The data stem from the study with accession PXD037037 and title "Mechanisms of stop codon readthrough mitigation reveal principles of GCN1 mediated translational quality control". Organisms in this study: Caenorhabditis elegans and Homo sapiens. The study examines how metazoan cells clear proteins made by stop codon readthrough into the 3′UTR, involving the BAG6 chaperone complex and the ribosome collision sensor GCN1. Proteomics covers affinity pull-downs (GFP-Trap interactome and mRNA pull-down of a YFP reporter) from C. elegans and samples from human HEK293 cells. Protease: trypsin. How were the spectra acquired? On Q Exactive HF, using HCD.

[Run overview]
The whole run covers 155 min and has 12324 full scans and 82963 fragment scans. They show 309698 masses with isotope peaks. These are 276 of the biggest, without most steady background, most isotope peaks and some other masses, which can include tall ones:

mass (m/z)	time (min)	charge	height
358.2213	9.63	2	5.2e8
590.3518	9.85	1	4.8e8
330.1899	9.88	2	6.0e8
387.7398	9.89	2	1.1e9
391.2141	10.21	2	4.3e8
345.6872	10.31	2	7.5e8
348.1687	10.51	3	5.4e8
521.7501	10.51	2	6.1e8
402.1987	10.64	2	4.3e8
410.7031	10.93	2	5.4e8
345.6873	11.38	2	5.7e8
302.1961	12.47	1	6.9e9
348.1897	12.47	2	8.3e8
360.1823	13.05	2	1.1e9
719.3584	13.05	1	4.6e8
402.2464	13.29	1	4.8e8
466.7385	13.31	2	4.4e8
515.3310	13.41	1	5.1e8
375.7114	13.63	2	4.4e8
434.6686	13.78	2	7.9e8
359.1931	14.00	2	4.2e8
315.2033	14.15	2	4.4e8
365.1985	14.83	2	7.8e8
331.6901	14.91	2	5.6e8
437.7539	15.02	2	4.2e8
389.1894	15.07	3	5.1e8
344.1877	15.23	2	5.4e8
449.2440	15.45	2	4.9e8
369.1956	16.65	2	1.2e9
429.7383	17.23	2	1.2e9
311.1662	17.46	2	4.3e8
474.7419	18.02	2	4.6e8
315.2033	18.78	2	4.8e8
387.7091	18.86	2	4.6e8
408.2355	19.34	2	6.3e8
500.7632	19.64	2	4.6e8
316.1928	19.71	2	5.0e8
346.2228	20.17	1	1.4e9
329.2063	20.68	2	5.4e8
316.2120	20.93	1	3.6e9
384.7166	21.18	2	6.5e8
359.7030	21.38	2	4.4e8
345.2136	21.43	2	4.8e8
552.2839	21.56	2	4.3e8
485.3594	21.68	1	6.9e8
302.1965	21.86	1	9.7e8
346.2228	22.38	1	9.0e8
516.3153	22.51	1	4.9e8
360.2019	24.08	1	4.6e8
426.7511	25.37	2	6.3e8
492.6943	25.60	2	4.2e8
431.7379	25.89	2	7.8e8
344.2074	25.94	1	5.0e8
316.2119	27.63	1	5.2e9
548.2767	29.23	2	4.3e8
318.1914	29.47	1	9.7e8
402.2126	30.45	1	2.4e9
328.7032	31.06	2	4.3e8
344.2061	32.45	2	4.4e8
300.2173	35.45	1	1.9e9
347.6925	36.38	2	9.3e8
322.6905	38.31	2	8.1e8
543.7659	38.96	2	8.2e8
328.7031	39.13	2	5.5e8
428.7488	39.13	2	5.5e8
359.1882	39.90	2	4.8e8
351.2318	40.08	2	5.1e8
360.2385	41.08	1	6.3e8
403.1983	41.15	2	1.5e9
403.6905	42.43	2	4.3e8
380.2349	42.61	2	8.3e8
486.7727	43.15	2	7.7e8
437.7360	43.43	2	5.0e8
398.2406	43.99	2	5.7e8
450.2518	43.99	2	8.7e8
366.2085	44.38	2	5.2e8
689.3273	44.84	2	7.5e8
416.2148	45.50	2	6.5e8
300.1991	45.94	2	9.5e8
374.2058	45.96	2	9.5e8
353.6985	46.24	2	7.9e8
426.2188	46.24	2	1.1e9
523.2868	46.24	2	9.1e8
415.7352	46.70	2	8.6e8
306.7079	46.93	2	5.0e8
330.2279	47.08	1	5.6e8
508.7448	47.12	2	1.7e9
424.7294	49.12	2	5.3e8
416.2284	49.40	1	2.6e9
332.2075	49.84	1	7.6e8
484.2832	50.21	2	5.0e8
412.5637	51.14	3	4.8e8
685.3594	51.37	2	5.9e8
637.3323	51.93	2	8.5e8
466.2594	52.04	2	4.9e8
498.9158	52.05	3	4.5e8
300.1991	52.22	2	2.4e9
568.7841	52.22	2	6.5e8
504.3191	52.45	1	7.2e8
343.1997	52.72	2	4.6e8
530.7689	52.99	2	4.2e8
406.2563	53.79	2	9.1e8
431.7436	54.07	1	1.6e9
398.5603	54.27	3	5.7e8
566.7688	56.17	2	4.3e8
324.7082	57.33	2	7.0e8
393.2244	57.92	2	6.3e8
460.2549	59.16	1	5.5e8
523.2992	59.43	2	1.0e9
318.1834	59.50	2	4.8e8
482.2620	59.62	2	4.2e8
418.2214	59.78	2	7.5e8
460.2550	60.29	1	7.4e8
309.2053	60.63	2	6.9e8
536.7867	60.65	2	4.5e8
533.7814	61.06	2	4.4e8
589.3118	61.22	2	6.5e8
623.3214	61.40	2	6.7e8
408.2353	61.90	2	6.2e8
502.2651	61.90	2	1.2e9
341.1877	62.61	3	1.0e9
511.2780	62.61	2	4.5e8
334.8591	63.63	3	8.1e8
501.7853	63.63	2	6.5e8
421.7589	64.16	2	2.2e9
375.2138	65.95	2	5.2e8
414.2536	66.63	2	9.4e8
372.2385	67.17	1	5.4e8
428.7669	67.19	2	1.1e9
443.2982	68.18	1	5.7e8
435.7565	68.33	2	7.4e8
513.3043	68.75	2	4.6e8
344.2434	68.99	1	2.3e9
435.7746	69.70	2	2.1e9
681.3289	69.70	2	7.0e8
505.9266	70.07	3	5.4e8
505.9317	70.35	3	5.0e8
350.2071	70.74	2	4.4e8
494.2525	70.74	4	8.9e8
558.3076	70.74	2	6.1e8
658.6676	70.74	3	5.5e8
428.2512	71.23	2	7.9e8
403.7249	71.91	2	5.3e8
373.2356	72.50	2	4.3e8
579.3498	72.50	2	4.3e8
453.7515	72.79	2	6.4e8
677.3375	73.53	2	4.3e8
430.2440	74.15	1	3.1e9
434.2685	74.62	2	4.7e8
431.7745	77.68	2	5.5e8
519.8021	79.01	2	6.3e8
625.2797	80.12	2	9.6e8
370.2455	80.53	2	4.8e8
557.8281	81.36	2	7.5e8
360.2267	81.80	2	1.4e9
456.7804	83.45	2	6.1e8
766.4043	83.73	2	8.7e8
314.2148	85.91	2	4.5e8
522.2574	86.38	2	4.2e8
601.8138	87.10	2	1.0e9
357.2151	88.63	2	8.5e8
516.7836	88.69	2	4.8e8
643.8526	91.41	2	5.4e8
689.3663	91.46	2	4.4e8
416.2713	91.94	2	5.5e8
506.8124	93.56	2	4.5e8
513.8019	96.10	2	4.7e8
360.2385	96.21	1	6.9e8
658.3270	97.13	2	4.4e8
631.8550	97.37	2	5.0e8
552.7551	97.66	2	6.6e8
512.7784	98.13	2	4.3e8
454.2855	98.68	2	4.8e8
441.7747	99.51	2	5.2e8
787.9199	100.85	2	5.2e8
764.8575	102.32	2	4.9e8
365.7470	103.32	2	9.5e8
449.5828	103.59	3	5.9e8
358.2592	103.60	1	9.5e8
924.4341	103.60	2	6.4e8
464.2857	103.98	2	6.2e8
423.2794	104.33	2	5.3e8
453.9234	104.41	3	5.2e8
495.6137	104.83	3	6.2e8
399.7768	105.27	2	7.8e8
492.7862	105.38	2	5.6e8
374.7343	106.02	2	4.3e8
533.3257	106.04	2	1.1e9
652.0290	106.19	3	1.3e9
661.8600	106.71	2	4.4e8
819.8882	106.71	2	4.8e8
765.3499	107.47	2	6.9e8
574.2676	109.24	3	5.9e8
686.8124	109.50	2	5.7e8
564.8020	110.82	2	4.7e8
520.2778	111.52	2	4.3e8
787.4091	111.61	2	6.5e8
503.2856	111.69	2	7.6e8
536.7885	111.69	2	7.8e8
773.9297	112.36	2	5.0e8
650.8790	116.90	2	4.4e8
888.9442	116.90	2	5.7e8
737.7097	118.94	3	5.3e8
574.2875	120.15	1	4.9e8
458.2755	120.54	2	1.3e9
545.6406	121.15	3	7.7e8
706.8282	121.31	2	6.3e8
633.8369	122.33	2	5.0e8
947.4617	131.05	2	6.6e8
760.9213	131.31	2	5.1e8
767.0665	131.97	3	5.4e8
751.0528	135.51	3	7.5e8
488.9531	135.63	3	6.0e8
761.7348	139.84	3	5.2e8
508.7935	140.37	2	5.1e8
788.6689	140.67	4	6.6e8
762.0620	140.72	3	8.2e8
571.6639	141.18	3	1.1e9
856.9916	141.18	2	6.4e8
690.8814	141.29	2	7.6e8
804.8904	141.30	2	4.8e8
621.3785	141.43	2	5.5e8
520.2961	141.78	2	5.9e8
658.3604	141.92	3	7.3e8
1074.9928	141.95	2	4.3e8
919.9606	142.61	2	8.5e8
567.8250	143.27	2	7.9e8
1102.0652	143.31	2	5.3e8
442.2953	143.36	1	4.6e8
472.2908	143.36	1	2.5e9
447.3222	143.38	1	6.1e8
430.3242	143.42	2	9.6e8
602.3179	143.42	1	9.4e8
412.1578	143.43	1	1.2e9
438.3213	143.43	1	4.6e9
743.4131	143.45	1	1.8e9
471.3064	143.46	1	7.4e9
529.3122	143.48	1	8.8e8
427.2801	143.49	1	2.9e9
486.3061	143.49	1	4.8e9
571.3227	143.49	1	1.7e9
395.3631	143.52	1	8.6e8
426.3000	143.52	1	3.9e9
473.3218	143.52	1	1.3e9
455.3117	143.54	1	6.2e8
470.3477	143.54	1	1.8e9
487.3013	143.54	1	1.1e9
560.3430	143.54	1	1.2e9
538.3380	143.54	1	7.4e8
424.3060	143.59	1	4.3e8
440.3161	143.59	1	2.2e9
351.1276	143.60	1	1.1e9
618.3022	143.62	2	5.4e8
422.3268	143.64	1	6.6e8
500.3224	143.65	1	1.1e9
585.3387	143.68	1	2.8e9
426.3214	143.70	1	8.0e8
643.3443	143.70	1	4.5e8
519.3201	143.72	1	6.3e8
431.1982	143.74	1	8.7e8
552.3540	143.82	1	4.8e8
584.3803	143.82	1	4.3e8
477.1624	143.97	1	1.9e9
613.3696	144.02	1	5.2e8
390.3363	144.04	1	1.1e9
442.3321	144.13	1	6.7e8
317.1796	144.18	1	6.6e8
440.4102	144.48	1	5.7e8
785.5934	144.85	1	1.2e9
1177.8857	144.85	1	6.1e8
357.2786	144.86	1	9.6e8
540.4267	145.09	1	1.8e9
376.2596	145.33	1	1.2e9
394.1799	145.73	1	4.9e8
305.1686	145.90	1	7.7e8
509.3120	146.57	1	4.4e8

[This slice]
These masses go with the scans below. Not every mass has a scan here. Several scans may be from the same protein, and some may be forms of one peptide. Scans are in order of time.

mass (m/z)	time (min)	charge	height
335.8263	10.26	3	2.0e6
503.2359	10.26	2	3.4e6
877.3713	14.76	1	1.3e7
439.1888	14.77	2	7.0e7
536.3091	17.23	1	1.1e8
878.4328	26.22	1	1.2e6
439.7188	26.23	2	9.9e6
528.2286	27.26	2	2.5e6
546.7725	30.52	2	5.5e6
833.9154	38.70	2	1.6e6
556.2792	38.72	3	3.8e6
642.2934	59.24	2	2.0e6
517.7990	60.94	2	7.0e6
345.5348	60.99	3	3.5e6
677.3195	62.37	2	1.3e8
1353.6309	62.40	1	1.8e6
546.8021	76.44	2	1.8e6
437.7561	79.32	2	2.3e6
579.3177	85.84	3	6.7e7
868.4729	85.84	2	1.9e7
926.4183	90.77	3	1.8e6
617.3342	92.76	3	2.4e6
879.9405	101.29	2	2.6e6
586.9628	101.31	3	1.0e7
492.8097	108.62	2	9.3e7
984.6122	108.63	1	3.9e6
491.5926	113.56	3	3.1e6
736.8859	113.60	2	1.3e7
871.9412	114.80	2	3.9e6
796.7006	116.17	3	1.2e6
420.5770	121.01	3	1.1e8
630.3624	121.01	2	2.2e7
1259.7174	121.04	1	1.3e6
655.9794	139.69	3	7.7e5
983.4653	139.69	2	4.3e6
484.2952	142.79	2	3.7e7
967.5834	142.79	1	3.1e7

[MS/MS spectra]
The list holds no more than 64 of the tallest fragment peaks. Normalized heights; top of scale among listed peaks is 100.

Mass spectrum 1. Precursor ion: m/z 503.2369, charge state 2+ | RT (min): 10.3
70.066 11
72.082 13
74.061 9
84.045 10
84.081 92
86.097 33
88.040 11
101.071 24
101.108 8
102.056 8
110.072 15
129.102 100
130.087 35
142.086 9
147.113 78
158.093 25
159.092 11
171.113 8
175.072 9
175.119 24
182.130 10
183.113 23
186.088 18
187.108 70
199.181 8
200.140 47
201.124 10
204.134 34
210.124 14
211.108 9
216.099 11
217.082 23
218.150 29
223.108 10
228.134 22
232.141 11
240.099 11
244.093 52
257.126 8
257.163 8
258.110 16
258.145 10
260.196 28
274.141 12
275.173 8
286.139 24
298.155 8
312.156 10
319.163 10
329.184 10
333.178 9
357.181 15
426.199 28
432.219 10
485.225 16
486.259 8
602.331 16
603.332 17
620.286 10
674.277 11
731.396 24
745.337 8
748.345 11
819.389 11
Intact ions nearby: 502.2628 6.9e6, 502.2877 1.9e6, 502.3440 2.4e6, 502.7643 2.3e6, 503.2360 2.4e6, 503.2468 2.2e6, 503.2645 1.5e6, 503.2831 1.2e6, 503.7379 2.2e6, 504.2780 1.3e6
Labelled peaks:
m/z 147.113: y1 +K
m/z 204.134: y2 +G
m/z 319.163: y3 +D
m/z 129.102: y1-H2O
m/z 130.087: y1-NH3
m/z 187.108: y2-NH3
m/z 298.155: b2-NH3
m/z 101.108: a1
m/z 84.045: imm E-H2O
m/z 84.081: imm K-NH3
m/z 88.040: imm D
m/z 101.071: imm Q
m/z 102.056: imm E
m/z 159.092: imm W
Interpretation: KWQDEDGK
Est. probability: 0.90

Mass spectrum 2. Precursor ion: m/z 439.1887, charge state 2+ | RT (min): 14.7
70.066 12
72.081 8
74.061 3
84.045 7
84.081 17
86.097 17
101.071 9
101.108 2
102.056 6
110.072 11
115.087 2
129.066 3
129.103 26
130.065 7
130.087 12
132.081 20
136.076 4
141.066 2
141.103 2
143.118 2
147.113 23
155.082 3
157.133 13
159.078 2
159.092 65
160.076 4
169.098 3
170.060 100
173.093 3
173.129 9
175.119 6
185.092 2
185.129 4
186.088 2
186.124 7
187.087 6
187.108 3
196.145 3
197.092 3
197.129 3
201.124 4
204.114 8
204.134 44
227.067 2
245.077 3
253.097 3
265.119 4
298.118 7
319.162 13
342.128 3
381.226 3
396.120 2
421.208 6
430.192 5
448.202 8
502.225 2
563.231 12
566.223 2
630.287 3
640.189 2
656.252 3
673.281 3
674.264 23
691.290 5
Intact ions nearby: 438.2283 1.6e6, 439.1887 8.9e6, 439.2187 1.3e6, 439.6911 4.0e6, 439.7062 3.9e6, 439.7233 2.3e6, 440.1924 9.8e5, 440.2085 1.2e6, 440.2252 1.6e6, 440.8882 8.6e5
Compared with scan 1, this peptide measures about 128.10 Da lighter. The peaks in common include that scan's y1, y2 and y3.
Labelled peaks:
m/z 147.113: y1 +K
m/z 204.134: y2 +G
m/z 319.162: y3 +D
m/z 448.202: y4 +E
m/z 563.231: y5 +D
m/z 691.290: y6 +Q
m/z 129.103: y1-H2O
m/z 130.087: y1-NH3
m/z 186.124: y2-H2O
m/z 187.108: y2-NH3
m/z 430.192: y4-H2O
m/z 673.281: y6-H2O
m/z 674.264: y6-NH3
m/z 298.118: b2-NH3
m/z 84.045: imm E-H2O
m/z 84.081: imm K-NH3
m/z 101.071: imm Q
m/z 101.108: imm K
m/z 102.056: imm E
m/z 159.092: imm W
Interpretation: WQDEDGK
Est. probability: 0.99

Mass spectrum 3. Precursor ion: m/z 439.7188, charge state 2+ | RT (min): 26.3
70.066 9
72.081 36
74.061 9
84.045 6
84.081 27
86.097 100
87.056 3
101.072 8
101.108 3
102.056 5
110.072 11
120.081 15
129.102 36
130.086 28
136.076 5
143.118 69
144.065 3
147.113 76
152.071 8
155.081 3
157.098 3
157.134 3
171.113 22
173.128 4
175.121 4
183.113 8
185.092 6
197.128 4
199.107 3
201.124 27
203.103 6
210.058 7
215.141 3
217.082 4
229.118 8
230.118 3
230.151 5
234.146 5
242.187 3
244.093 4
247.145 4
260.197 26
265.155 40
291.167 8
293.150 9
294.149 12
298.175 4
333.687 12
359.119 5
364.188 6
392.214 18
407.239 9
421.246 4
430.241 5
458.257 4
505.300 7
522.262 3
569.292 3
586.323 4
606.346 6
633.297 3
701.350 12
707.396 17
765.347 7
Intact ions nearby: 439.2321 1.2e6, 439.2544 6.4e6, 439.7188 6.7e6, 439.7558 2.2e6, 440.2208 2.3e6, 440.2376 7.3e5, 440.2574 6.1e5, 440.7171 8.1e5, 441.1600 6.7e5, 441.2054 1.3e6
Labelled peaks:
m/z 147.113: y1 +K
m/z 294.149: y2 +M(+15.99)
m/z 522.262: y4 +DL
m/z 765.347: y6 +DQ
m/z 229.118: b2 +LD
m/z 129.102: y1-H2O
m/z 130.086: y1-NH3
m/z 230.151: y2-CH4SO
m/z 586.323: y5-CH4SO
m/z 633.297: y5-NH3
m/z 701.350: y6-CH4SO
m/z 201.124: a2
m/z 359.119: internal DQD
m/z 84.045: imm Q-NH3
m/z 84.081: imm K-NH3
m/z 86.097: imm L/I
m/z 101.072: imm Q
m/z 101.108: imm K
Interpretation: LDQDLM(+15.99)K
Est. probability: 0.99
Probable second peptide in the scan: AVTTITGSK (2+), giving b2 171.113, y2 234.146, y3 291.167, y4 392.214, y5 505.300, y6 606.346, y7 707.396

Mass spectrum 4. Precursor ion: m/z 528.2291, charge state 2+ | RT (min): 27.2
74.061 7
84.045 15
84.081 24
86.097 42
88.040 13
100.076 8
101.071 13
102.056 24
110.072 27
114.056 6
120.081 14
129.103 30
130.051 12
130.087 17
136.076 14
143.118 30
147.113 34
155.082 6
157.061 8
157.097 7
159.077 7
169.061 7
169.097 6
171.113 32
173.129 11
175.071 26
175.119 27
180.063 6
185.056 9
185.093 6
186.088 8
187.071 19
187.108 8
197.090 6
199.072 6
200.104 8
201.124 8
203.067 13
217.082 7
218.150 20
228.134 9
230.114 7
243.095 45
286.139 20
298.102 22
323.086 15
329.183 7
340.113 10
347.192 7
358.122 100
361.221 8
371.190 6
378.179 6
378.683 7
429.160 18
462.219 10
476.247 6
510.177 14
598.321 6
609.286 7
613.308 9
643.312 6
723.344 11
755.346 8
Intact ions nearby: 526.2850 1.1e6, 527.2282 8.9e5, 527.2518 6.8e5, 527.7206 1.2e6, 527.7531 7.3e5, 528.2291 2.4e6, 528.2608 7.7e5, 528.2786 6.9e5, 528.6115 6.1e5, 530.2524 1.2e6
Labelled peaks:
m/z 147.113: y1 +K
m/z 218.150: y2 +A
m/z 347.192: y3 +E
m/z 462.219: y4 +D
m/z 609.286: y5 +F
m/z 203.067: b2 +DS
m/z 129.103: y1-H2O
m/z 130.087: y1-NH3
m/z 201.124: y2-NH3
m/z 329.183: y3-H2O
m/z 185.056: b2-H2O
m/z 88.040: a1
m/z 175.071: a2
m/z 84.045: imm E-H2O
m/z 84.081: imm K-NH3
m/z 102.056: imm E
m/z 120.081: imm F
Interpretation: DSENFDEAK via the M+1 peak
Est. probability: 0.90

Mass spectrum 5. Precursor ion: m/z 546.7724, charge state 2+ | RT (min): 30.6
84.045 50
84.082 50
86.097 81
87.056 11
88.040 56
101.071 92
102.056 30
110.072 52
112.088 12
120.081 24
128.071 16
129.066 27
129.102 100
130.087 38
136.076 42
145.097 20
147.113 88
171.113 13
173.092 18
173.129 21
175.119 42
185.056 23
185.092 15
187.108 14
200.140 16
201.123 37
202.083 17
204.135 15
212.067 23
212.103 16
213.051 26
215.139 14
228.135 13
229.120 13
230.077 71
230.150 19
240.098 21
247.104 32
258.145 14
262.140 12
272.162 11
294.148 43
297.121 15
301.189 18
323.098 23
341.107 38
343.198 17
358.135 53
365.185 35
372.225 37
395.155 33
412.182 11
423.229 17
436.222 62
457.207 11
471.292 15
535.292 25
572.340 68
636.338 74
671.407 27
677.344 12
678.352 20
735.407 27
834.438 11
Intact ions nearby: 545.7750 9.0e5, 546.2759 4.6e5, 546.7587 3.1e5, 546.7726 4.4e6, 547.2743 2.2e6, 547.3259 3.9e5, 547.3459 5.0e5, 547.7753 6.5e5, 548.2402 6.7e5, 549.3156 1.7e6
Labelled peaks:
m/z 147.113: y1 +K
m/z 294.148: y2 +M(+15.99)
m/z 365.185: y3 +A
m/z 436.222: y4 +A
m/z 535.292: y5 +V
m/z 636.338: y6 +T
m/z 735.407: y7 +V
m/z 230.077: b2 +DN
m/z 358.135: b3 +Q
m/z 457.207: b4 +V
m/z 129.102: y1-H2O
m/z 130.087: y1-NH3
m/z 230.150: y2-CH4SO
m/z 301.189: y3-CH4SO
m/z 372.225: y4-CH4SO
m/z 471.292: y5-CH4SO
m/z 572.340: y6-CH4SO
m/z 671.407: y7-CH4SO
m/z 423.229: y8-H2O²⁺
m/z 212.067: b2-H2O
m/z 213.051: b2-NH3
m/z 341.107: b3-NH3
m/z 88.040: a1
m/z 202.083: a2
m/z 272.162: internal TVA
m/z 343.198: internal TVAA
m/z 84.045: imm Q-NH3
m/z 84.082: imm K-NH3
m/z 87.056: imm N
m/z 101.071: imm Q
Interpretation: DNQVTVAAM(+15.99)K
Est. probability: 0.99

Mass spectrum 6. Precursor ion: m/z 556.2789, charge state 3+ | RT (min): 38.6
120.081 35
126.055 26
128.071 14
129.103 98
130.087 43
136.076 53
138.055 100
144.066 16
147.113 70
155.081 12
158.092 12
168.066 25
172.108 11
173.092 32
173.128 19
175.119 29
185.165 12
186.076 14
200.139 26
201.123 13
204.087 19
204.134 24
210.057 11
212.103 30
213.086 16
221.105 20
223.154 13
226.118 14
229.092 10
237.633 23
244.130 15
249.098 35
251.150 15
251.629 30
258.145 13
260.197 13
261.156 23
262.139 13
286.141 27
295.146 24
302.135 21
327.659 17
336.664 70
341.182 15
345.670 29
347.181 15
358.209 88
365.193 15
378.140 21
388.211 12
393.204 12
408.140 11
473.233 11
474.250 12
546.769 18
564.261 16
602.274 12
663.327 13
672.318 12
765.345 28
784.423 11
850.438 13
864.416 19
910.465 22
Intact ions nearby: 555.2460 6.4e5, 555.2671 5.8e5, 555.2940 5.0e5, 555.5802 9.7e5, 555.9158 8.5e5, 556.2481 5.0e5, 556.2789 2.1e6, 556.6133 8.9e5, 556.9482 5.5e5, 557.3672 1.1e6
Labelled peaks:
m/z 147.113: y1 +K
m/z 261.156: y2 +N
m/z 358.209: y3 +P
m/z 473.233: y4 +D
m/z 602.274: y5 +E
m/z 765.345: y6 +Y
m/z 864.416: y7 +V
m/z 251.150: b2 +HL
m/z 365.193: b3 +N
m/z 251.629: b4²⁺ +H
m/z 295.146: b5²⁺ +S
m/z 345.670: b6²⁺ +T
m/z 129.103: y1-H2O
m/z 130.087: y1-NH3
m/z 244.130: y2-NH3
m/z 341.182: y3-NH3
m/z 347.181: b3-H2O
m/z 286.141: b5-H2O²⁺
m/z 672.318: b6-H2O
m/z 336.664: b6-H2O²⁺
m/z 393.204: b7-H2O²⁺
m/z 223.154: a2
m/z 212.103: internal PN
m/z 213.086: internal DP
m/z 408.140: internal YED
m/z 136.076: imm Y
Interpretation: HLNHSTIVYEDPNK
Est. probability: 0.99

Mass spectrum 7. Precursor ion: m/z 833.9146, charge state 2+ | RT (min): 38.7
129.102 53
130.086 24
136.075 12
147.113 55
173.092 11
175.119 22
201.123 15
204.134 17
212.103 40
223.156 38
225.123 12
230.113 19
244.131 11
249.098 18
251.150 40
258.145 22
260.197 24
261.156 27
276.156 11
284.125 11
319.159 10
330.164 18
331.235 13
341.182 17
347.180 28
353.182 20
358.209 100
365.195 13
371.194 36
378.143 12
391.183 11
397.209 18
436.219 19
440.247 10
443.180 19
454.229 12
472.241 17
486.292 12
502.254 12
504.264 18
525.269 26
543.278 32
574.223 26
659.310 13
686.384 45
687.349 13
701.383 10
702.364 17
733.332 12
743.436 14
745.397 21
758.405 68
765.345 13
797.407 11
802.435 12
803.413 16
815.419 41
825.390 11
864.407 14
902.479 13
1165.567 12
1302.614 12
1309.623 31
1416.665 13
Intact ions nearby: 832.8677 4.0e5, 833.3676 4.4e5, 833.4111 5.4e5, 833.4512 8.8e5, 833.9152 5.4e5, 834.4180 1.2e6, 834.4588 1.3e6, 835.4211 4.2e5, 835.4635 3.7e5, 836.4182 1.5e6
The same neutral mass as scan 6, at another charge and at about the same time. Shared peaks include scan 6's b2, b3, y1, y2, y3, y6 and y7.
Labelled peaks:
m/z 147.113: y1 +K
m/z 261.156: y2 +N
m/z 358.209: y3 +P
m/z 765.345: y6 +YED
m/z 864.407: y7 +V
m/z 1165.567: y10 +STI
m/z 1302.614: y11 +H
m/z 1416.665: y12 +N
m/z 251.150: b2 +HL
m/z 365.195: b3 +N
m/z 502.254: b4 +H
m/z 803.413: b7 +STI
m/z 902.479: b8 +V
m/z 1309.623: b11 +YED
m/z 129.102: y1-H2O
m/z 130.086: y1-NH3
m/z 244.131: y2-NH3
m/z 341.182: y3-NH3
m/z 347.180: b3-H2O
m/z 223.156: a2
m/z 825.390: prec-NH3²⁺
m/z 136.075: imm Y
Interpretation: HLNHSTIVYEDPNK
Est. probability: 0.99

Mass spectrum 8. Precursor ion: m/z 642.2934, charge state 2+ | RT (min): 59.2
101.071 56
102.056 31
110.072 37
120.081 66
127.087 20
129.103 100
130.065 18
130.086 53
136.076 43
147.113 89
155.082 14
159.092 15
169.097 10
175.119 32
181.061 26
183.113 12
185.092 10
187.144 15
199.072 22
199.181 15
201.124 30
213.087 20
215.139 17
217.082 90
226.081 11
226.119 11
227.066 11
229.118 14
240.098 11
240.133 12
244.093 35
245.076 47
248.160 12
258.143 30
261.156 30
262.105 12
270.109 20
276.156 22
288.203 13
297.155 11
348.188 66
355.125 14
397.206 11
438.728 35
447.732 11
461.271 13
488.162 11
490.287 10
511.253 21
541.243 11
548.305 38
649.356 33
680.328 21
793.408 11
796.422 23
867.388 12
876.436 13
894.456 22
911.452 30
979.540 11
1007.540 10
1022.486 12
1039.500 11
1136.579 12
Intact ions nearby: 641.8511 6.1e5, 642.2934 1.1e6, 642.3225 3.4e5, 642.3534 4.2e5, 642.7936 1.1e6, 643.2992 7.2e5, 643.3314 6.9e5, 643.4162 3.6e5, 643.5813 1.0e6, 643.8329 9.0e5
Labelled peaks:
m/z 147.113: y1 +K
m/z 261.156: y2 +N
m/z 348.188: y3 +S
m/z 461.271: y4 +I
m/z 548.305: y5 +S
m/z 649.356: y6 +T
m/z 796.422: y7 +F
m/z 911.452: y8 +D
m/z 1039.500: y9 +Q
m/z 245.076: b2 +DE
m/z 488.162: b4 +QD
m/z 129.103: y1-H2O
m/z 130.086: y1-NH3
m/z 1022.486: y9-NH3
m/z 511.253: y9-H2O²⁺
m/z 227.066: b2-H2O
m/z 355.125: b3-H2O
m/z 217.082: a2
m/z 183.113: internal SI-H2O
m/z 201.124: internal SI
m/z 244.093: internal QD
m/z 101.071: imm Q
m/z 102.056: imm E
m/z 120.081: imm F
Interpretation: DEQDFTSISNK
Est. probability: 0.99

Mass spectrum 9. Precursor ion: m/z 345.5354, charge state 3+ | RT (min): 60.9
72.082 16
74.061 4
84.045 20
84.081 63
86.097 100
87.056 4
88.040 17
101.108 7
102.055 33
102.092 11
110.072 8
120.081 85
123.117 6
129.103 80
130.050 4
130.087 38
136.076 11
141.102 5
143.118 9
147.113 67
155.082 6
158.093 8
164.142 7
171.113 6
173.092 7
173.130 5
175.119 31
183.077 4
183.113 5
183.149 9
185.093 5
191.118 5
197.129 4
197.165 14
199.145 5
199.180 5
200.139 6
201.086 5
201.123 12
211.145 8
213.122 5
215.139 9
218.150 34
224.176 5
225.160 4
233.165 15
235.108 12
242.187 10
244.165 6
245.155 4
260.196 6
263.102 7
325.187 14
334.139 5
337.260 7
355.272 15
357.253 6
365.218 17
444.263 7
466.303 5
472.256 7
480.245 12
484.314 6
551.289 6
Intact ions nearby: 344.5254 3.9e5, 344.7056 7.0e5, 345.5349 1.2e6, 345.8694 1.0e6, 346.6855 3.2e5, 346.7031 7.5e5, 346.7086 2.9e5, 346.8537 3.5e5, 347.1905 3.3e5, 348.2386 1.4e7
Labelled peaks:
m/z 147.113: y1 +K
m/z 74.061: y1²⁺
m/z 218.150: y2 +A
m/z 365.218: y3 +F
m/z 183.113: y3²⁺
m/z 480.245: y4 +D
m/z 551.289: y5 +A
m/z 242.187: b2 +KL
m/z 355.272: b3 +I
m/z 484.314: b4 +E
m/z 129.103: y1-H2O
m/z 130.087: y1-NH3
m/z 200.139: y2-H2O
m/z 201.123: y2-NH3
m/z 224.176: b2-H2O
m/z 225.160: b2-NH3
m/z 337.260: b3-H2O
m/z 466.303: b4-H2O
m/z 101.108: a1
m/z 173.092: internal EA-CO
m/z 183.077: internal EA-H2O
m/z 201.086: internal EA
m/z 235.108: internal DF-CO
m/z 263.102: internal DF
m/z 334.139: internal ADF
m/z 84.045: imm E-H2O
m/z 84.081: imm K-NH3
m/z 86.097: imm L/I
m/z 88.040: imm D
m/z 102.055: imm E
m/z 120.081: imm F
Interpretation: KLIEADFAK
Est. probability: 0.99

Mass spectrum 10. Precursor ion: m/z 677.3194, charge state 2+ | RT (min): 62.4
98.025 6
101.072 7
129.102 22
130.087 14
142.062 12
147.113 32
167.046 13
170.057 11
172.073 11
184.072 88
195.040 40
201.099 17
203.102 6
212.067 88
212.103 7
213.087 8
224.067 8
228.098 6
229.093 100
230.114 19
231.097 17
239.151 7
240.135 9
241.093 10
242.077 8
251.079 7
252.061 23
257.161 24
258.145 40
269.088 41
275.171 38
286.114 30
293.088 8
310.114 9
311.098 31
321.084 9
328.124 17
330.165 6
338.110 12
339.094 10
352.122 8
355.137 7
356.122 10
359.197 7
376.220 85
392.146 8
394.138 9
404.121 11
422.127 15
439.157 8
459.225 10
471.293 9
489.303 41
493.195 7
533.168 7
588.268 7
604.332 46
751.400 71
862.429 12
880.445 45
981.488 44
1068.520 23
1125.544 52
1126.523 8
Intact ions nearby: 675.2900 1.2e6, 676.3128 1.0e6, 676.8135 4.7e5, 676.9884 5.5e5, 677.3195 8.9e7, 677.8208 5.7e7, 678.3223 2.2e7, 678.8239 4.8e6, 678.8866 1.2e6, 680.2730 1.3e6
Labelled peaks:
m/z 147.113: y1 +K
m/z 275.171: y2 +Q
m/z 376.220: y3 +T
m/z 489.303: y4 +L
m/z 604.332: y5 +D
m/z 751.400: y6 +F
m/z 880.445: y7 +E
m/z 981.488: y8 +T
m/z 1068.520: y9 +S
m/z 1125.544: y10 +G
m/z 229.093: b2 +NN
m/z 286.114: b3 +G
m/z 129.102: y1-H2O
m/z 130.087: y1-NH3
m/z 257.161: y2-H2O
m/z 258.145: y2-NH3
m/z 359.197: y3-NH3
m/z 471.293: y4-H2O
m/z 862.429: y7-H2O
m/z 212.067: b2-NH3
m/z 269.088: b3-NH3
m/z 355.137: b4-H2O
m/z 356.122: b4-NH3
m/z 201.099: a2
m/z 172.073: internal NG
m/z 203.102: internal TE-CO
m/z 212.103: internal TQ-H2O
m/z 213.087: internal TE-H2O
m/z 230.114: internal TQ
m/z 231.097: internal TE
m/z 330.165: internal DLT
m/z 392.146: internal EFD
m/z 493.195: internal TEFD
m/z 101.072: imm Q
Interpretation: NNGSTEFDLTQK
Est. probability: 0.99

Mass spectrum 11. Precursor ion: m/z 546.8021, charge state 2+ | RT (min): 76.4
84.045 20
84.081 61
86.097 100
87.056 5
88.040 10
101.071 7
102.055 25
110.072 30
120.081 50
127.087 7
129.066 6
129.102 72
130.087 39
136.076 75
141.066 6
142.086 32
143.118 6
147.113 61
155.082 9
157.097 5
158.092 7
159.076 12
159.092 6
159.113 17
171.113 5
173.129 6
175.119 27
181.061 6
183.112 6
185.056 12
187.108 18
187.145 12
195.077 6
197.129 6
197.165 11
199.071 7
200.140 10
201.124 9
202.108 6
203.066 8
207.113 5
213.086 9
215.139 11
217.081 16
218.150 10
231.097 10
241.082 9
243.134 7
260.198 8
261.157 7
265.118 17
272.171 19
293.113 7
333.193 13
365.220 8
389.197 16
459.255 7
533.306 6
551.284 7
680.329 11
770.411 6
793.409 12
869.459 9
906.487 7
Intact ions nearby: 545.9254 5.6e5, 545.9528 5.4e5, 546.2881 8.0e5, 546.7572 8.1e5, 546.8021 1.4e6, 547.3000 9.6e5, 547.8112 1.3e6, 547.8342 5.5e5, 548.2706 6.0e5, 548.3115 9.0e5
Compared with scan 9, the neutral mass is about 58.01 Da heavier. Recurring here: that scan's y1, y2, y3 and y5.
Labelled peaks:
m/z 147.113: y1 +K
m/z 218.150: y2 +A
m/z 365.220: y3 +F
m/z 551.284: y5 +AD
m/z 680.329: y6 +E
m/z 793.409: y7 +I
m/z 906.487: y8 +L
m/z 129.102: y1-H2O
m/z 130.087: y1-NH3
m/z 200.140: y2-H2O
m/z 201.124: y2-NH3
m/z 159.113: a1
m/z 84.045: imm E-H2O
m/z 84.081: imm K-NH3
m/z 86.097: imm L/I
m/z 88.040: imm D
m/z 102.055: imm E
m/z 120.081: imm F
Interpretation: K(+58.01)LIEADFAK
Est. probability: 0.75

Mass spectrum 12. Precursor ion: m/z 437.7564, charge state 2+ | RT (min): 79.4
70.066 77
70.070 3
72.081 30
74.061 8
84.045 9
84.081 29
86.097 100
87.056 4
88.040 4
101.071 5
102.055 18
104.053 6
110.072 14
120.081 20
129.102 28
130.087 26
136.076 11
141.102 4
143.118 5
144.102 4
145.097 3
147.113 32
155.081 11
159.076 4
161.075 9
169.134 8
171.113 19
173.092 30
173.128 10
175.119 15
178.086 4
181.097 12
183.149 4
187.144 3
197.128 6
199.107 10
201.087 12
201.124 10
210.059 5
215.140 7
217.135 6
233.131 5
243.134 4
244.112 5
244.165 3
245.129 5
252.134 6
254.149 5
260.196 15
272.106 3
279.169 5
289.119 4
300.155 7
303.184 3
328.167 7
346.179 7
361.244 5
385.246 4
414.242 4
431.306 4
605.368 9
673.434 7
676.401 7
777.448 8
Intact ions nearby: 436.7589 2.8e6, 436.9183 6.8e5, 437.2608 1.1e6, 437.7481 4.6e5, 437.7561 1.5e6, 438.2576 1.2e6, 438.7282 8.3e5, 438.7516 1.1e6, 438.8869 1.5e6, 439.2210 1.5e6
Labelled peaks:
m/z 147.113: y1 +K
m/z 260.196: y2 +L
m/z 361.244: y3 +T
m/z 605.368: y5 +PF
m/z 303.184: y5²⁺
m/z 676.401: y6 +A
m/z 777.448: y7 +T
m/z 199.107: b2 +PT
m/z 129.102: y1-H2O
m/z 130.087: y1-NH3
m/z 181.097: b2-H2O
m/z 252.134: b3-H2O
m/z 171.113: a2
m/z 145.097: internal TA-CO
m/z 155.081: internal TA-H2O
m/z 173.092: internal TA
m/z 187.144: internal TL-CO
m/z 197.128: internal TL-H2O
m/z 215.140: internal TL
m/z 245.129: internal PF
m/z 70.066: imm P
m/z 74.061: imm T
m/z 84.081: imm K-NH3
m/z 86.097: imm L/I
m/z 120.081: imm F
Interpretation: PTAPFTLK
Est. probability: 0.99

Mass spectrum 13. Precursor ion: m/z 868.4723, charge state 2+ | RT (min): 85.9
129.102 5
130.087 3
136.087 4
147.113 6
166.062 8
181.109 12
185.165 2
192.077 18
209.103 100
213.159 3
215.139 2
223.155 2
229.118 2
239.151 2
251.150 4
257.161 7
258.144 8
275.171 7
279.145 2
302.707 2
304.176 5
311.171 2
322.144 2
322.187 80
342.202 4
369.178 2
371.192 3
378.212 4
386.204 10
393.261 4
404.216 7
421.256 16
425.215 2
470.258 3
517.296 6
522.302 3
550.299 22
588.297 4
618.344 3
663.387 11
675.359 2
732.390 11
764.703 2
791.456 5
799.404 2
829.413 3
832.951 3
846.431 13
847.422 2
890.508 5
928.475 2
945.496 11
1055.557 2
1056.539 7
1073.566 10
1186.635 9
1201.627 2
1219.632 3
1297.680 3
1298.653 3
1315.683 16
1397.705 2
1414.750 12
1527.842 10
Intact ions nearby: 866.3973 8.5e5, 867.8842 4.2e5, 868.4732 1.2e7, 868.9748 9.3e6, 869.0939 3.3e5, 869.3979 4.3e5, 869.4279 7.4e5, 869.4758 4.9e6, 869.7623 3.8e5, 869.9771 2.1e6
Labelled peaks:
m/z 147.113: y1 +K
m/z 275.171: y2 +Q
m/z 404.216: y3 +E
m/z 517.296: y4 +I
m/z 618.344: y5 +T
m/z 675.359: y6 +G
m/z 732.390: y7 +G
m/z 846.431: y8 +N
m/z 945.496: y9 +V
m/z 1073.566: y10 +Q
m/z 1186.635: y11 +I
m/z 1315.683: y12 +E
m/z 1414.750: y13 +V
m/z 1527.842: y14 +L
m/z 832.951: y15²⁺ +H
m/z 209.103: b2 +AH
m/z 322.187: b3 +L
m/z 421.256: b4 +V
m/z 550.299: b5 +E
m/z 663.387: b6 +I
m/z 890.508: b8 +QV
m/z 1219.632: b12
m/z 129.102: y1-H2O
m/z 130.087: y1-NH3
m/z 257.161: y2-H2O
m/z 258.144: y2-NH3
m/z 386.204: y3-H2O
m/z 829.413: y8-NH3
m/z 928.475: y9-NH3
m/z 1055.557: y10-H2O
m/z 1056.539: y10-NH3
m/z 1297.680: y12-H2O
m/z 1298.653: y12-NH3
m/z 1397.705: y13-NH3
m/z 304.176: b3-H2O
m/z 1201.627: b12-H2O
m/z 181.109: a2
m/z 393.261: a4
m/z 522.302: a5
m/z 185.165: internal LV-CO
m/z 213.159: internal LV
m/z 215.139: internal TI
m/z 223.155: internal HL-CO
m/z 229.118: internal VE
m/z 251.150: internal HL
m/z 342.202: internal LVE
m/z 371.192: internal EIQ
m/z 470.258: internal VEIQ
Interpretation: AHLVEIQVNGGTIEQK
Est. probability: 0.99

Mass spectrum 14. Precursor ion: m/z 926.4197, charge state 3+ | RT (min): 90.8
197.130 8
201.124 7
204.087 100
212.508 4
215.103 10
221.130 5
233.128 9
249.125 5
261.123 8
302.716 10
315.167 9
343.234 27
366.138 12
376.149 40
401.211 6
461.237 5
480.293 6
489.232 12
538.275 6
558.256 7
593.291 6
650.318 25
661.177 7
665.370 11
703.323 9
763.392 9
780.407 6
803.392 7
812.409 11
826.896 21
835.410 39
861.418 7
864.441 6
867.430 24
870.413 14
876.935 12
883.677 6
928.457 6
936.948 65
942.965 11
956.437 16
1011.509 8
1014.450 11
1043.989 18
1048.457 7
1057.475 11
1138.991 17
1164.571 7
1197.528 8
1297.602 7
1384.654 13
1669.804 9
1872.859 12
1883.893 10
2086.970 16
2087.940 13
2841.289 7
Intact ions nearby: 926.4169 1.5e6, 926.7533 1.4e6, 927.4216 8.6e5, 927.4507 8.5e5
Labelled peaks:
m/z 343.234: y3 +PVK
m/z 480.293: y4 +H
m/z 665.370: y6 +AN
m/z 780.407: y7 +D
m/z 867.430: y8 +S
m/z 1669.804: y15
m/z 835.410: y15²⁺
m/z 215.103: b2 +DV
m/z 703.323: b6
m/z 1164.571: y11-NH3
m/z 826.896: y15-NH3²⁺
m/z 204.087: HexNAc oxonium
m/z 366.138: HexHexNAc oxonium
m/z 1043.989: Y1²⁺
m/z 1883.893: Y0
m/z 2086.970: Y1
m/z 197.130: internal VP
m/z 201.124: internal IS
m/z 233.128: internal PY-CO
m/z 261.123: internal PY
m/z 315.167: internal ISN
m/z 376.149: internal PYD
m/z 489.232: internal PYDI
Interpretation: DVPYDISN(+892.32)ISDANHPVK via the M+1 peak
Est. probability: 0.90

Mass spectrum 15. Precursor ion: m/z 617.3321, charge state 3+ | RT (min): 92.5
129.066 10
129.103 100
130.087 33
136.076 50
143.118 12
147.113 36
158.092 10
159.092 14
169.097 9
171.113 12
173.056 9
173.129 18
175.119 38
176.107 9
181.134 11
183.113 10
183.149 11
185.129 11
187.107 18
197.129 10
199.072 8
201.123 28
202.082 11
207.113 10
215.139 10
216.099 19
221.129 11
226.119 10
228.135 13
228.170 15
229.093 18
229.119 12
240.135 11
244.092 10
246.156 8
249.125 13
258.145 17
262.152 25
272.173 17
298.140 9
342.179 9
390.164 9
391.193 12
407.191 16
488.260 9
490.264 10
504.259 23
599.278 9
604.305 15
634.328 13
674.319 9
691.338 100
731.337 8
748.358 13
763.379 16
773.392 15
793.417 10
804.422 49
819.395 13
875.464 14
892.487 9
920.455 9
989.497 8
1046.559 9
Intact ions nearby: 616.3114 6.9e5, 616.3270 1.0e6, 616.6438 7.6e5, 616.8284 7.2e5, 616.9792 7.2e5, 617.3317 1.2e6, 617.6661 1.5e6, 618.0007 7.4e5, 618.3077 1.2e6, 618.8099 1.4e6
Labelled peaks:
m/z 175.119: y1 +R
m/z 262.152: y2 +S
m/z 391.193: y3 +E
m/z 490.264: y4 +V
m/z 604.305: y5 +N
m/z 691.338: y6 +S
m/z 804.422: y7 +I
m/z 875.464: y8 +A
m/z 989.497: y9 +N
m/z 763.379: y14²⁺
m/z 228.170: b2 +KV
m/z 488.260: b9²⁺
m/z 1046.559: b10 +A
m/z 158.092: y1-NH3
m/z 674.319: y6-NH3
m/z 342.179: internal LNN
m/z 407.191: internal PPPD
Interpretation: KVPPPDLNNAISNVESR
Est. probability: 0.99

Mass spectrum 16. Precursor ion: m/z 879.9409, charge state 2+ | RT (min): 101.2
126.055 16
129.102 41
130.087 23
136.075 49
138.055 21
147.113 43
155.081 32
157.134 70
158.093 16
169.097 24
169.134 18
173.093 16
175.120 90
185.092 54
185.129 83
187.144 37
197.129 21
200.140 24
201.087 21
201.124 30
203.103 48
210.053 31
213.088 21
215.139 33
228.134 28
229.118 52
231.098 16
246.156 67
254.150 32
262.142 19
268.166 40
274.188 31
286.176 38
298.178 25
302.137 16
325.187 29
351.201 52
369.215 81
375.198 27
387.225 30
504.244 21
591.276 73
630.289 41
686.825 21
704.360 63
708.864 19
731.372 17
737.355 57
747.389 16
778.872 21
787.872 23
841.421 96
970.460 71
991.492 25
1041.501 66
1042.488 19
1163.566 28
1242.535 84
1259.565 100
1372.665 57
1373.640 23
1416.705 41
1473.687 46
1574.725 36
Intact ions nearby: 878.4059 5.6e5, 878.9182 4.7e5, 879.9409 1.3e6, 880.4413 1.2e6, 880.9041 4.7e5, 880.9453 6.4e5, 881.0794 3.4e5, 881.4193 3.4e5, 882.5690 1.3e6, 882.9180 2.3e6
Labelled peaks:
m/z 175.120: y1 +R
m/z 246.156: y2 +A
m/z 375.198: y3 +E
m/z 504.244: y4 +E
m/z 591.276: y5 +S
m/z 704.360: y6 +L
m/z 841.421: y7 +H
m/z 970.460: y8 +E
m/z 1041.501: y9 +A
m/z 1259.565: y10 +W(+31.99)
m/z 630.289: y10²⁺
m/z 1372.665: y11 +I
m/z 686.825: y11²⁺
m/z 1473.687: y12 +T
m/z 737.355: y12²⁺
m/z 1574.725: y13 +T
m/z 787.872: y13²⁺
m/z 185.129: b2 +AL
m/z 286.176: b3 +T
m/z 387.225: b4 +T
m/z 158.093: y1-NH3
m/z 1242.535: y10-NH3
m/z 778.872: y13-H2O²⁺
m/z 268.166: b3-H2O
m/z 369.215: b4-H2O
m/z 157.134: a2
m/z 173.093: internal AE-CO
m/z 185.092: internal TT-H2O
m/z 187.144: internal LT-CO
m/z 197.129: internal LT-H2O
m/z 201.087: internal AE
m/z 201.124: internal LS
m/z 203.103: internal TT
m/z 215.139: internal LT
Interpretation: ALTTIW(+31.99)AEHLSEEAR
Est. probability: 0.90

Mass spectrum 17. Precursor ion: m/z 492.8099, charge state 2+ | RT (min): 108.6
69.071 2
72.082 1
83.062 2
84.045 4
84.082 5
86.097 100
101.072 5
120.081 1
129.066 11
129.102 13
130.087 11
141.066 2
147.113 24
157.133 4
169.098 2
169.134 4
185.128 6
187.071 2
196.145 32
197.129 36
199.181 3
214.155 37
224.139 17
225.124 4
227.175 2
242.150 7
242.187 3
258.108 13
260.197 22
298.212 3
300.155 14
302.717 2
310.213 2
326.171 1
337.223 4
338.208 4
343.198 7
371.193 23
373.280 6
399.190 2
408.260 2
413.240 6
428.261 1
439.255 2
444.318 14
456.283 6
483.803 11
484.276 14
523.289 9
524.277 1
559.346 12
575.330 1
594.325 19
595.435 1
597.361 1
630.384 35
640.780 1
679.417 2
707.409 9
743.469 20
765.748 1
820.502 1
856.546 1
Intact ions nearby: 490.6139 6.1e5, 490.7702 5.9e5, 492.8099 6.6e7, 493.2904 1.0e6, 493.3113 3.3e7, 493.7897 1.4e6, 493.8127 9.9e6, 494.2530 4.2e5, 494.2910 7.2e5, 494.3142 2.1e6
Labelled peaks:
m/z 147.113: y1 +K
m/z 260.197: y2 +L
m/z 373.280: y3 +L
m/z 444.318: y4 +A
m/z 559.346: y5 +D
m/z 630.384: y6 +A
m/z 743.469: y7 +I
m/z 856.546: y8 +I
m/z 242.150: b2 +QI
m/z 129.102: y1-H2O
m/z 130.087: y1-NH3
m/z 242.187: y2-H2O
m/z 224.139: b2-H2O
m/z 225.124: b2-NH3
m/z 337.223: b3-H2O
m/z 338.208: b3-NH3
m/z 408.260: b4-H2O
m/z 523.289: b5-H2O
m/z 524.277: b5-NH3
m/z 594.325: b6-H2O
m/z 707.409: b7-H2O
m/z 820.502: b8-H2O
m/z 101.072: a1
m/z 214.155: a2
m/z 483.803: prec-H2O²⁺
m/z 157.133: internal IA-CO
m/z 185.128: internal IA
m/z 187.071: internal AD
m/z 199.181: internal II-CO
m/z 227.175: internal II
m/z 258.108: internal ADA
m/z 298.212: internal IIA
m/z 300.155: internal IAD
m/z 371.193: internal IADA
m/z 413.240: internal IIAD
m/z 84.045: imm Q-NH3
m/z 84.082: imm K-NH3
m/z 86.097: imm L/I
Interpretation: QIIADALLK
Est. probability: 0.99

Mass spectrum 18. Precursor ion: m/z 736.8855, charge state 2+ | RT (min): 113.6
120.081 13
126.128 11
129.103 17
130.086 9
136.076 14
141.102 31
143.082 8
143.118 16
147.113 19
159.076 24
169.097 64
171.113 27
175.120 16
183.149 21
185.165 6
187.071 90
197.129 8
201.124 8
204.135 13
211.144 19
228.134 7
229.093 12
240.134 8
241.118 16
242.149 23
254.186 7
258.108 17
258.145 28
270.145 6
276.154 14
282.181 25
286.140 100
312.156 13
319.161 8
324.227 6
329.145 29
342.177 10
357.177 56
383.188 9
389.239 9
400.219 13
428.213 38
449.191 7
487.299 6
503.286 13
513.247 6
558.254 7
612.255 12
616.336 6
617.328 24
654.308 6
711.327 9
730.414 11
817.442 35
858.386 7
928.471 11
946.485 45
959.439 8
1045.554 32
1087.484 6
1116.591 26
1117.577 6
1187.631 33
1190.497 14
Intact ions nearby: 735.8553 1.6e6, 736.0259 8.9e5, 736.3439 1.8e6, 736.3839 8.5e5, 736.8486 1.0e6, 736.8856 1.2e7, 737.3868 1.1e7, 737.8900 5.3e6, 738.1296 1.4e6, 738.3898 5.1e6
Labelled peaks:
m/z 147.113: y1 +K
m/z 276.154: y2 +E
m/z 389.239: y3 +I
m/z 503.286: y4 +N
m/z 617.328: y5 +N
m/z 730.414: y6 +L
m/z 817.442: y7 +S
m/z 946.485: y8 +E
m/z 1045.554: y9 +V
m/z 1116.591: y10 +A
m/z 1187.631: y11 +A
m/z 187.071: b2 +DA
m/z 286.140: b3 +V
m/z 357.177: b4 +A
m/z 428.213: b5 +A
m/z 129.103: y1-H2O
m/z 130.086: y1-NH3
m/z 400.219: y7-H2O²⁺
m/z 928.471: y8-H2O
m/z 159.076: a2
m/z 258.145: a3
m/z 143.082: internal AA
m/z 143.118: internal AV-CO
m/z 171.113: internal AV
m/z 201.124: internal SL
m/z 228.134: internal LN
m/z 229.093: internal NN
m/z 242.149: internal AVA
m/z 342.177: internal LNN
Interpretation: DAVAAVESLNNIEK
Est. probability: 0.99

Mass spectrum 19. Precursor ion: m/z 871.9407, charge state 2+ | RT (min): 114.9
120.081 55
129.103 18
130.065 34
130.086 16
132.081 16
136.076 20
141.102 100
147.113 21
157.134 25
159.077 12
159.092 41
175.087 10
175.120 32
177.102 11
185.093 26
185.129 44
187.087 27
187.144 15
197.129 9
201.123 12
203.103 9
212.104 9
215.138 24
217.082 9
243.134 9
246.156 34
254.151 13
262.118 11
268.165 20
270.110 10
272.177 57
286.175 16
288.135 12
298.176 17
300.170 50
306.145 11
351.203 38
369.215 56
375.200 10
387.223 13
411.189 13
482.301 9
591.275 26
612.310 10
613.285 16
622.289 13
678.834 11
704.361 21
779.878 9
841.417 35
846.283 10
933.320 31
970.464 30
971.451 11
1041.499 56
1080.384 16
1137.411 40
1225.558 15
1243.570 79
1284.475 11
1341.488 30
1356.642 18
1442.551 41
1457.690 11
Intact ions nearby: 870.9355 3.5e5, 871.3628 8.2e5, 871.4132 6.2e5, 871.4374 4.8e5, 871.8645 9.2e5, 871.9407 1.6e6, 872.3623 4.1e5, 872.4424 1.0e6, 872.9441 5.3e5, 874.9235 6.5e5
Compared with scan 16, this peptide measures about 16.00 Da lighter. Recurring here: scan 16's y1, y2, y3, y5, y6, y7, y8 and y9. Shifted by that mass, divided by the ion's charge: that scan's y10 to 1243.570, y10²⁺ to 622.289, y11 to 1356.642, y11²⁺ to 678.834, y12 to 1457.690.
Labelled peaks:
m/z 175.120: y1 +R
m/z 246.156: y2 +A
m/z 375.200: y3 +E
m/z 591.275: y5 +SE
m/z 704.361: y6 +L
m/z 841.417: y7 +H
m/z 970.464: y8 +E
m/z 1041.499: y9 +A
m/z 1243.570: y10 +W(+15.99)
m/z 622.289: y10²⁺
m/z 1356.642: y11 +I
m/z 678.834: y11²⁺
m/z 1457.690: y12 +T
m/z 779.878: y13²⁺ +T
m/z 185.129: b2 +AL
m/z 286.175: b3 +T
m/z 387.223: b4 +T
m/z 1225.558: y10-H2O
m/z 613.285: y10-H2O²⁺
m/z 268.165: b3-H2O
m/z 369.215: b4-H2O
m/z 482.301: b5-H2O
m/z 157.134: a2
m/z 185.093: internal TT-H2O
m/z 187.144: internal LT-CO
m/z 197.129: internal LT-H2O
m/z 201.123: internal LS
m/z 203.103: internal TT
m/z 215.138: internal LT
m/z 217.082: internal SE
m/z 159.092: imm W
Interpretation: ALTTIW(+15.99)AEHLSEEAR
Est. probability: 0.90

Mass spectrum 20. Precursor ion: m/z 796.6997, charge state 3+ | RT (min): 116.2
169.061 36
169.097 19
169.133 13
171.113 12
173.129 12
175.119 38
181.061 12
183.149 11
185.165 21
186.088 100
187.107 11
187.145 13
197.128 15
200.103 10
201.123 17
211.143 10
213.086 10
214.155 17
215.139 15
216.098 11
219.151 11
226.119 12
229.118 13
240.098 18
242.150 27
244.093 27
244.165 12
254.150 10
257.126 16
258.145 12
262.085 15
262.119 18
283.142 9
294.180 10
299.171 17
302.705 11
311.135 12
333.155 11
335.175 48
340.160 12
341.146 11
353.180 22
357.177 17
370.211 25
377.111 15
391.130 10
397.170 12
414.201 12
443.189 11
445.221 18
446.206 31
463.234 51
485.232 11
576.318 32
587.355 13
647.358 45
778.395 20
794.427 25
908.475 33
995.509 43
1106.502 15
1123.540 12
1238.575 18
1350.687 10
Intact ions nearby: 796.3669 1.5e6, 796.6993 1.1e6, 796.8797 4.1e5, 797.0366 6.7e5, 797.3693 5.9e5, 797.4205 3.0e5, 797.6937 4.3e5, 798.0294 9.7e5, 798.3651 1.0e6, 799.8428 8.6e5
Labelled peaks:
m/z 335.175: y3 +GMK
m/z 463.234: y4 +Q
m/z 576.318: y5 +I
m/z 647.358: y6 +A
m/z 794.427: y7 +F
m/z 908.475: y8 +N
m/z 995.509: y9 +S
m/z 1123.540: y10 +Q
m/z 1238.575: y11 +D
m/z 186.088: b2 +GQ
m/z 299.171: b3 +L
m/z 414.201: b4 +D
m/z 445.221: y4-H2O
m/z 446.206: y4-NH3
m/z 169.061: b2-NH3
m/z 397.170: b4-NH3
m/z 200.103: internal QA
m/z 201.123: internal LD-CO
m/z 214.155: internal QL-CO
m/z 216.098: internal QS
m/z 229.118: internal LD
m/z 242.150: internal QL
m/z 244.093: internal DQ
m/z 257.126: internal QQ
m/z 262.085: internal NM(+15.99)
m/z 262.119: internal FN
m/z 333.155: internal AFN
m/z 357.177: internal QLD
m/z 370.211: internal AIQG
m/z 377.111: internal NM(+15.99)D
m/z 391.130: internal M(+15.99)DQ
m/z 443.189: internal DQQA
Interpretation: GQLDQQAFNM(+15.99)DQSNFAIQGMK via the M+1 peak
Est. probability: 0.98

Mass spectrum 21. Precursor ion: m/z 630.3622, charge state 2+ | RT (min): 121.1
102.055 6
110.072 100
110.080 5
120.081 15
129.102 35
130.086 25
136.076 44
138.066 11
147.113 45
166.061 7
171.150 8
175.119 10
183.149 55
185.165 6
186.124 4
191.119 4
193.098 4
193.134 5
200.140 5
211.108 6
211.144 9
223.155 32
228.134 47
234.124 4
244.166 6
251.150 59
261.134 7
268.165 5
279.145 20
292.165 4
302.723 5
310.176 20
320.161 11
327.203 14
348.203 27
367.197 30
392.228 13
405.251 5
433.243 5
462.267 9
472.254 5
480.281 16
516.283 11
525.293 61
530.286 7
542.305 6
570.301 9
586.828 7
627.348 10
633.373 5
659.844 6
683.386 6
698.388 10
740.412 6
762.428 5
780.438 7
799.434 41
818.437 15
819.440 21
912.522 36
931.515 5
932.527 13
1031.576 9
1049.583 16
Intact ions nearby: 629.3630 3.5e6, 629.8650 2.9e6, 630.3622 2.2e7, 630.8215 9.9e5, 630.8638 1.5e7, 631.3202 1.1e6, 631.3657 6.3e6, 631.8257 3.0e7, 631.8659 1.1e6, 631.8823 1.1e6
Labelled peaks:
m/z 147.113: y1 +K
m/z 310.176: y2 +Y
m/z 367.197: y3 +G
m/z 480.281: y4 +L
m/z 627.348: y5 +F
m/z 698.388: y6 +A
m/z 799.434: y7 +T
m/z 912.522: y8 +L
m/z 1049.583: y9 +H
m/z 525.293: y9²⁺
m/z 211.144: b2 +PI
m/z 348.203: b3 +H
m/z 633.373: b6 +LTA
m/z 780.438: b7 +F
m/z 129.102: y1-H2O
m/z 130.086: y1-NH3
m/z 292.165: y2-H2O
m/z 462.267: y4-H2O
m/z 1031.576: y9-H2O
m/z 516.283: y9-H2O²⁺
m/z 193.134: b2-H2O
m/z 762.428: b7-H2O
m/z 932.527: b9-H2O
m/z 183.149: a2
m/z 223.155: internal IH-CO
m/z 251.150: internal IH
m/z 320.161: internal TAF
m/z 433.243: internal LTAF
m/z 110.072: imm H
m/z 120.081: imm F
m/z 136.076: imm Y
Interpretation: PIHLTAFLGYK
Est. probability: 0.99

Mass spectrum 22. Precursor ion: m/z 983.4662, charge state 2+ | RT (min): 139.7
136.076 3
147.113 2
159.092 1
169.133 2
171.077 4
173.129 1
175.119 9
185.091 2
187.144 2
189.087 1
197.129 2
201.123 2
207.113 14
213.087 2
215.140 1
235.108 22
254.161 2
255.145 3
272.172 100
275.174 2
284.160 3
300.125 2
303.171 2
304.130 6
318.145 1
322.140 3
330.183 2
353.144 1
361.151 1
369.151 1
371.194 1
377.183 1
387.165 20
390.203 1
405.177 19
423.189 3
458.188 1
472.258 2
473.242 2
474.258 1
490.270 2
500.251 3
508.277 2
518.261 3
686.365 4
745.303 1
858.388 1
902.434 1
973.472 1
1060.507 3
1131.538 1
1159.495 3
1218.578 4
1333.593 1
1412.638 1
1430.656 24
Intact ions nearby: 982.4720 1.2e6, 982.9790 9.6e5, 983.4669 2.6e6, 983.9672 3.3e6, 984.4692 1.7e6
Labelled peaks:
m/z 175.119: y1 +R
m/z 272.172: y2 +P
m/z 686.365: y5 +LWD
m/z 902.434: y7 +TD
m/z 973.472: y8 +A
m/z 1060.507: y9 +S
m/z 1131.538: y10 +A
m/z 1218.578: y11 +S
m/z 1333.593: y12 +D
m/z 1430.656: y13 +P
m/z 235.108: b2 +SF
m/z 322.140: b3 +S
m/z 423.189: b4 +T
m/z 254.161: y2-H2O
m/z 255.145: y2-NH3
m/z 1412.638: y13-H2O
m/z 304.130: b3-H2O
m/z 405.177: b4-H2O
m/z 518.261: b5-H2O
m/z 207.113: a2
m/z 171.077: internal ST-H2O
m/z 185.091: internal PD-CO
m/z 187.144: internal TI-CO
m/z 189.087: internal ST
m/z 197.129: internal TI-H2O
m/z 213.087: internal PD
m/z 215.140: internal TI
m/z 458.188: internal PDSAS
m/z 159.092: imm W
Interpretation: SFSTIPDSASATDLWDPR
Est. probability: 0.99

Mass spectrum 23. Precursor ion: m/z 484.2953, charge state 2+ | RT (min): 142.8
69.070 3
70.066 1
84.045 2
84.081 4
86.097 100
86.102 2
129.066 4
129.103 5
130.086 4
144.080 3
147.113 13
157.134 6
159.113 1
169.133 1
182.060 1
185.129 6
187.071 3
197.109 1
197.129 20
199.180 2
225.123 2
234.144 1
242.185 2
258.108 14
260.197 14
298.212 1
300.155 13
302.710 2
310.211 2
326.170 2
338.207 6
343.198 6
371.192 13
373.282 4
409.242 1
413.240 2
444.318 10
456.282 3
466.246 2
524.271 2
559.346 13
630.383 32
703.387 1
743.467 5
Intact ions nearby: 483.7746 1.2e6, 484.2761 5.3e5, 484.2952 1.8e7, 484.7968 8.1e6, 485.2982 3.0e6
Compared with scan 17, the neutral mass is about 17.03 Da lighter. Recurring here: that scan's y1, y2, y3, y4, y5, y6 and y7. Moved by the same mass: that scan's b2 to 225.123.
Labelled peaks:
m/z 147.113: y1 +K
m/z 260.197: y2 +L
m/z 373.282: y3 +L
m/z 444.318: y4 +A
m/z 559.346: y5 +D
m/z 630.383: y6 +A
m/z 743.467: y7 +I
m/z 225.123: b2 +(-17.03)-QI
m/z 338.207: b3 +I
m/z 409.242: b4 +A
m/z 524.271: b5 +D
m/z 129.103: y1-H2O
m/z 130.086: y1-NH3
m/z 242.185: y2-H2O
m/z 84.045: a1
m/z 197.129: a2
m/z 310.211: a3
m/z 157.134: internal IA-CO
m/z 185.129: internal IA
m/z 187.071: internal AD
m/z 258.108: internal ADA
m/z 298.212: internal IIA
m/z 300.155: internal IAD
m/z 371.192: internal IADA
m/z 413.240: internal IIAD
m/z 84.081: imm K-NH3
m/z 86.097: imm L/I
Interpretation: (-17.03)-QIIADALLK
Est. probability: 0.99

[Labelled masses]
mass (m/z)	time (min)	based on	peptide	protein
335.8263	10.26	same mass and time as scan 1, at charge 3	KWQDEDGK	rpl-3 (or a close relative)
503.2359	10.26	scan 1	KWQDEDGK	rpl-3 (or a close relative)
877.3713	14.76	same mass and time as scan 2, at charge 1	WQDEDGK	rpl-3 (or a close relative)
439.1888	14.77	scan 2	WQDEDGK	rpl-3 (or a close relative)
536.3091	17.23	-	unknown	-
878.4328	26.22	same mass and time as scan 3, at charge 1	LDQDLM(+15.99)K	vps-60
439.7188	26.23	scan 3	LDQDLM(+15.99)K	vps-60
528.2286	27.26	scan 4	DSENFDEAK via the M+1 peak	ula-1
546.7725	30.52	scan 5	DNQVTVAAM(+15.99)K	vps-60
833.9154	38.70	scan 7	HLNHSTIVYEDPNK	swan-1
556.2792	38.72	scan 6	HLNHSTIVYEDPNK	swan-1
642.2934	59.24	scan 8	DEQDFTSISNK	ula-1
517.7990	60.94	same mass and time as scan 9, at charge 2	KLIEADFAK	rpl-3
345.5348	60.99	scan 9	KLIEADFAK	rpl-3
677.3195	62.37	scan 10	NNGSTEFDLTQK	rpl-3
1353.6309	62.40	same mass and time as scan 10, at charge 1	NNGSTEFDLTQK	rpl-3
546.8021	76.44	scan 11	K(+58.01)LIEADFAK (uncertain)	rpl-3, if the peptide is right
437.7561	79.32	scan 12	PTAPFTLK	swan-1
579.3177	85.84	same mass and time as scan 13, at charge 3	AHLVEIQVNGGTIEQK	rpl-3
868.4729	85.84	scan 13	AHLVEIQVNGGTIEQK	rpl-3
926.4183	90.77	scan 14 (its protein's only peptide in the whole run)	DVPYDISN(+892.32)ISDANHPVK via the M+1 peak	pxd-1 (rests on one peptide)
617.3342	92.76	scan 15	KVPPPDLNNAISNVESR	vps-60
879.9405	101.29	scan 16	ALTTIW(+31.99)AEHLSEEAR	rpl-3
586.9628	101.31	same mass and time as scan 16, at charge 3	ALTTIW(+31.99)AEHLSEEAR	rpl-3
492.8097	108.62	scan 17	QIIADALLK	vha-1
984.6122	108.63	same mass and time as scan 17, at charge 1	QIIADALLK	vha-1
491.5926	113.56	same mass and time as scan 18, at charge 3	DAVAAVESLNNIEK	rpn-5
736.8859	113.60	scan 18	DAVAAVESLNNIEK	rpn-5
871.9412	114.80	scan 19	ALTTIW(+15.99)AEHLSEEAR	rpl-3
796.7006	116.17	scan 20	GQLDQQAFNM(+15.99)DQSNFAIQGMK via the M+1 peak	vps-60
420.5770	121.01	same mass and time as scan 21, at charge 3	PIHLTAFLGYK	rpl-3
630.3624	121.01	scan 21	PIHLTAFLGYK	rpl-3
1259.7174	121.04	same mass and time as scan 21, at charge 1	PIHLTAFLGYK	rpl-3
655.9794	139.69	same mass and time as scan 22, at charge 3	SFSTIPDSASATDLWDPR	azyx-1
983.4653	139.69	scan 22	SFSTIPDSASATDLWDPR	azyx-1
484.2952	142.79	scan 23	(-17.03)-QIIADALLK	vha-1
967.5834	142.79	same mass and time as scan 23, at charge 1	(-17.03)-QIIADALLK	vha-1

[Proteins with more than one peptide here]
- Scans 1, 2, 9, 10, 13, 16, 19 and 21: 7 peptides of Large ribosomal subunit protein uL3 (rpl-3, P50880). These scans cover residues 40-50, 101-115, 136-152, 178-193 and 298-309 of its 401 residues. 2 of the peptides could also come from a close relative. Scan 11 may belong here too.
- Scans 3, 5, 15 and 20: 4 peptides of Charged multivesicular body protein 5 (vps-60, O16458). These scans cover residues 10-26, 37-43 and 79-109 of its 217 residues.
- Scans 4 and 8: 2 peptides of NEDD8-activating enzyme E1 regulatory subunit (ula-1, Q18217). These scans cover residues 260-268 and 470-480 of its 541 residues.
- Scans 6, 7 and 12: 2 peptides of WD_REPEATS_REGION domain-containing protein (swan-1, Q93758). These scans cover residues 206-213 and 254-267 of its 388 residues.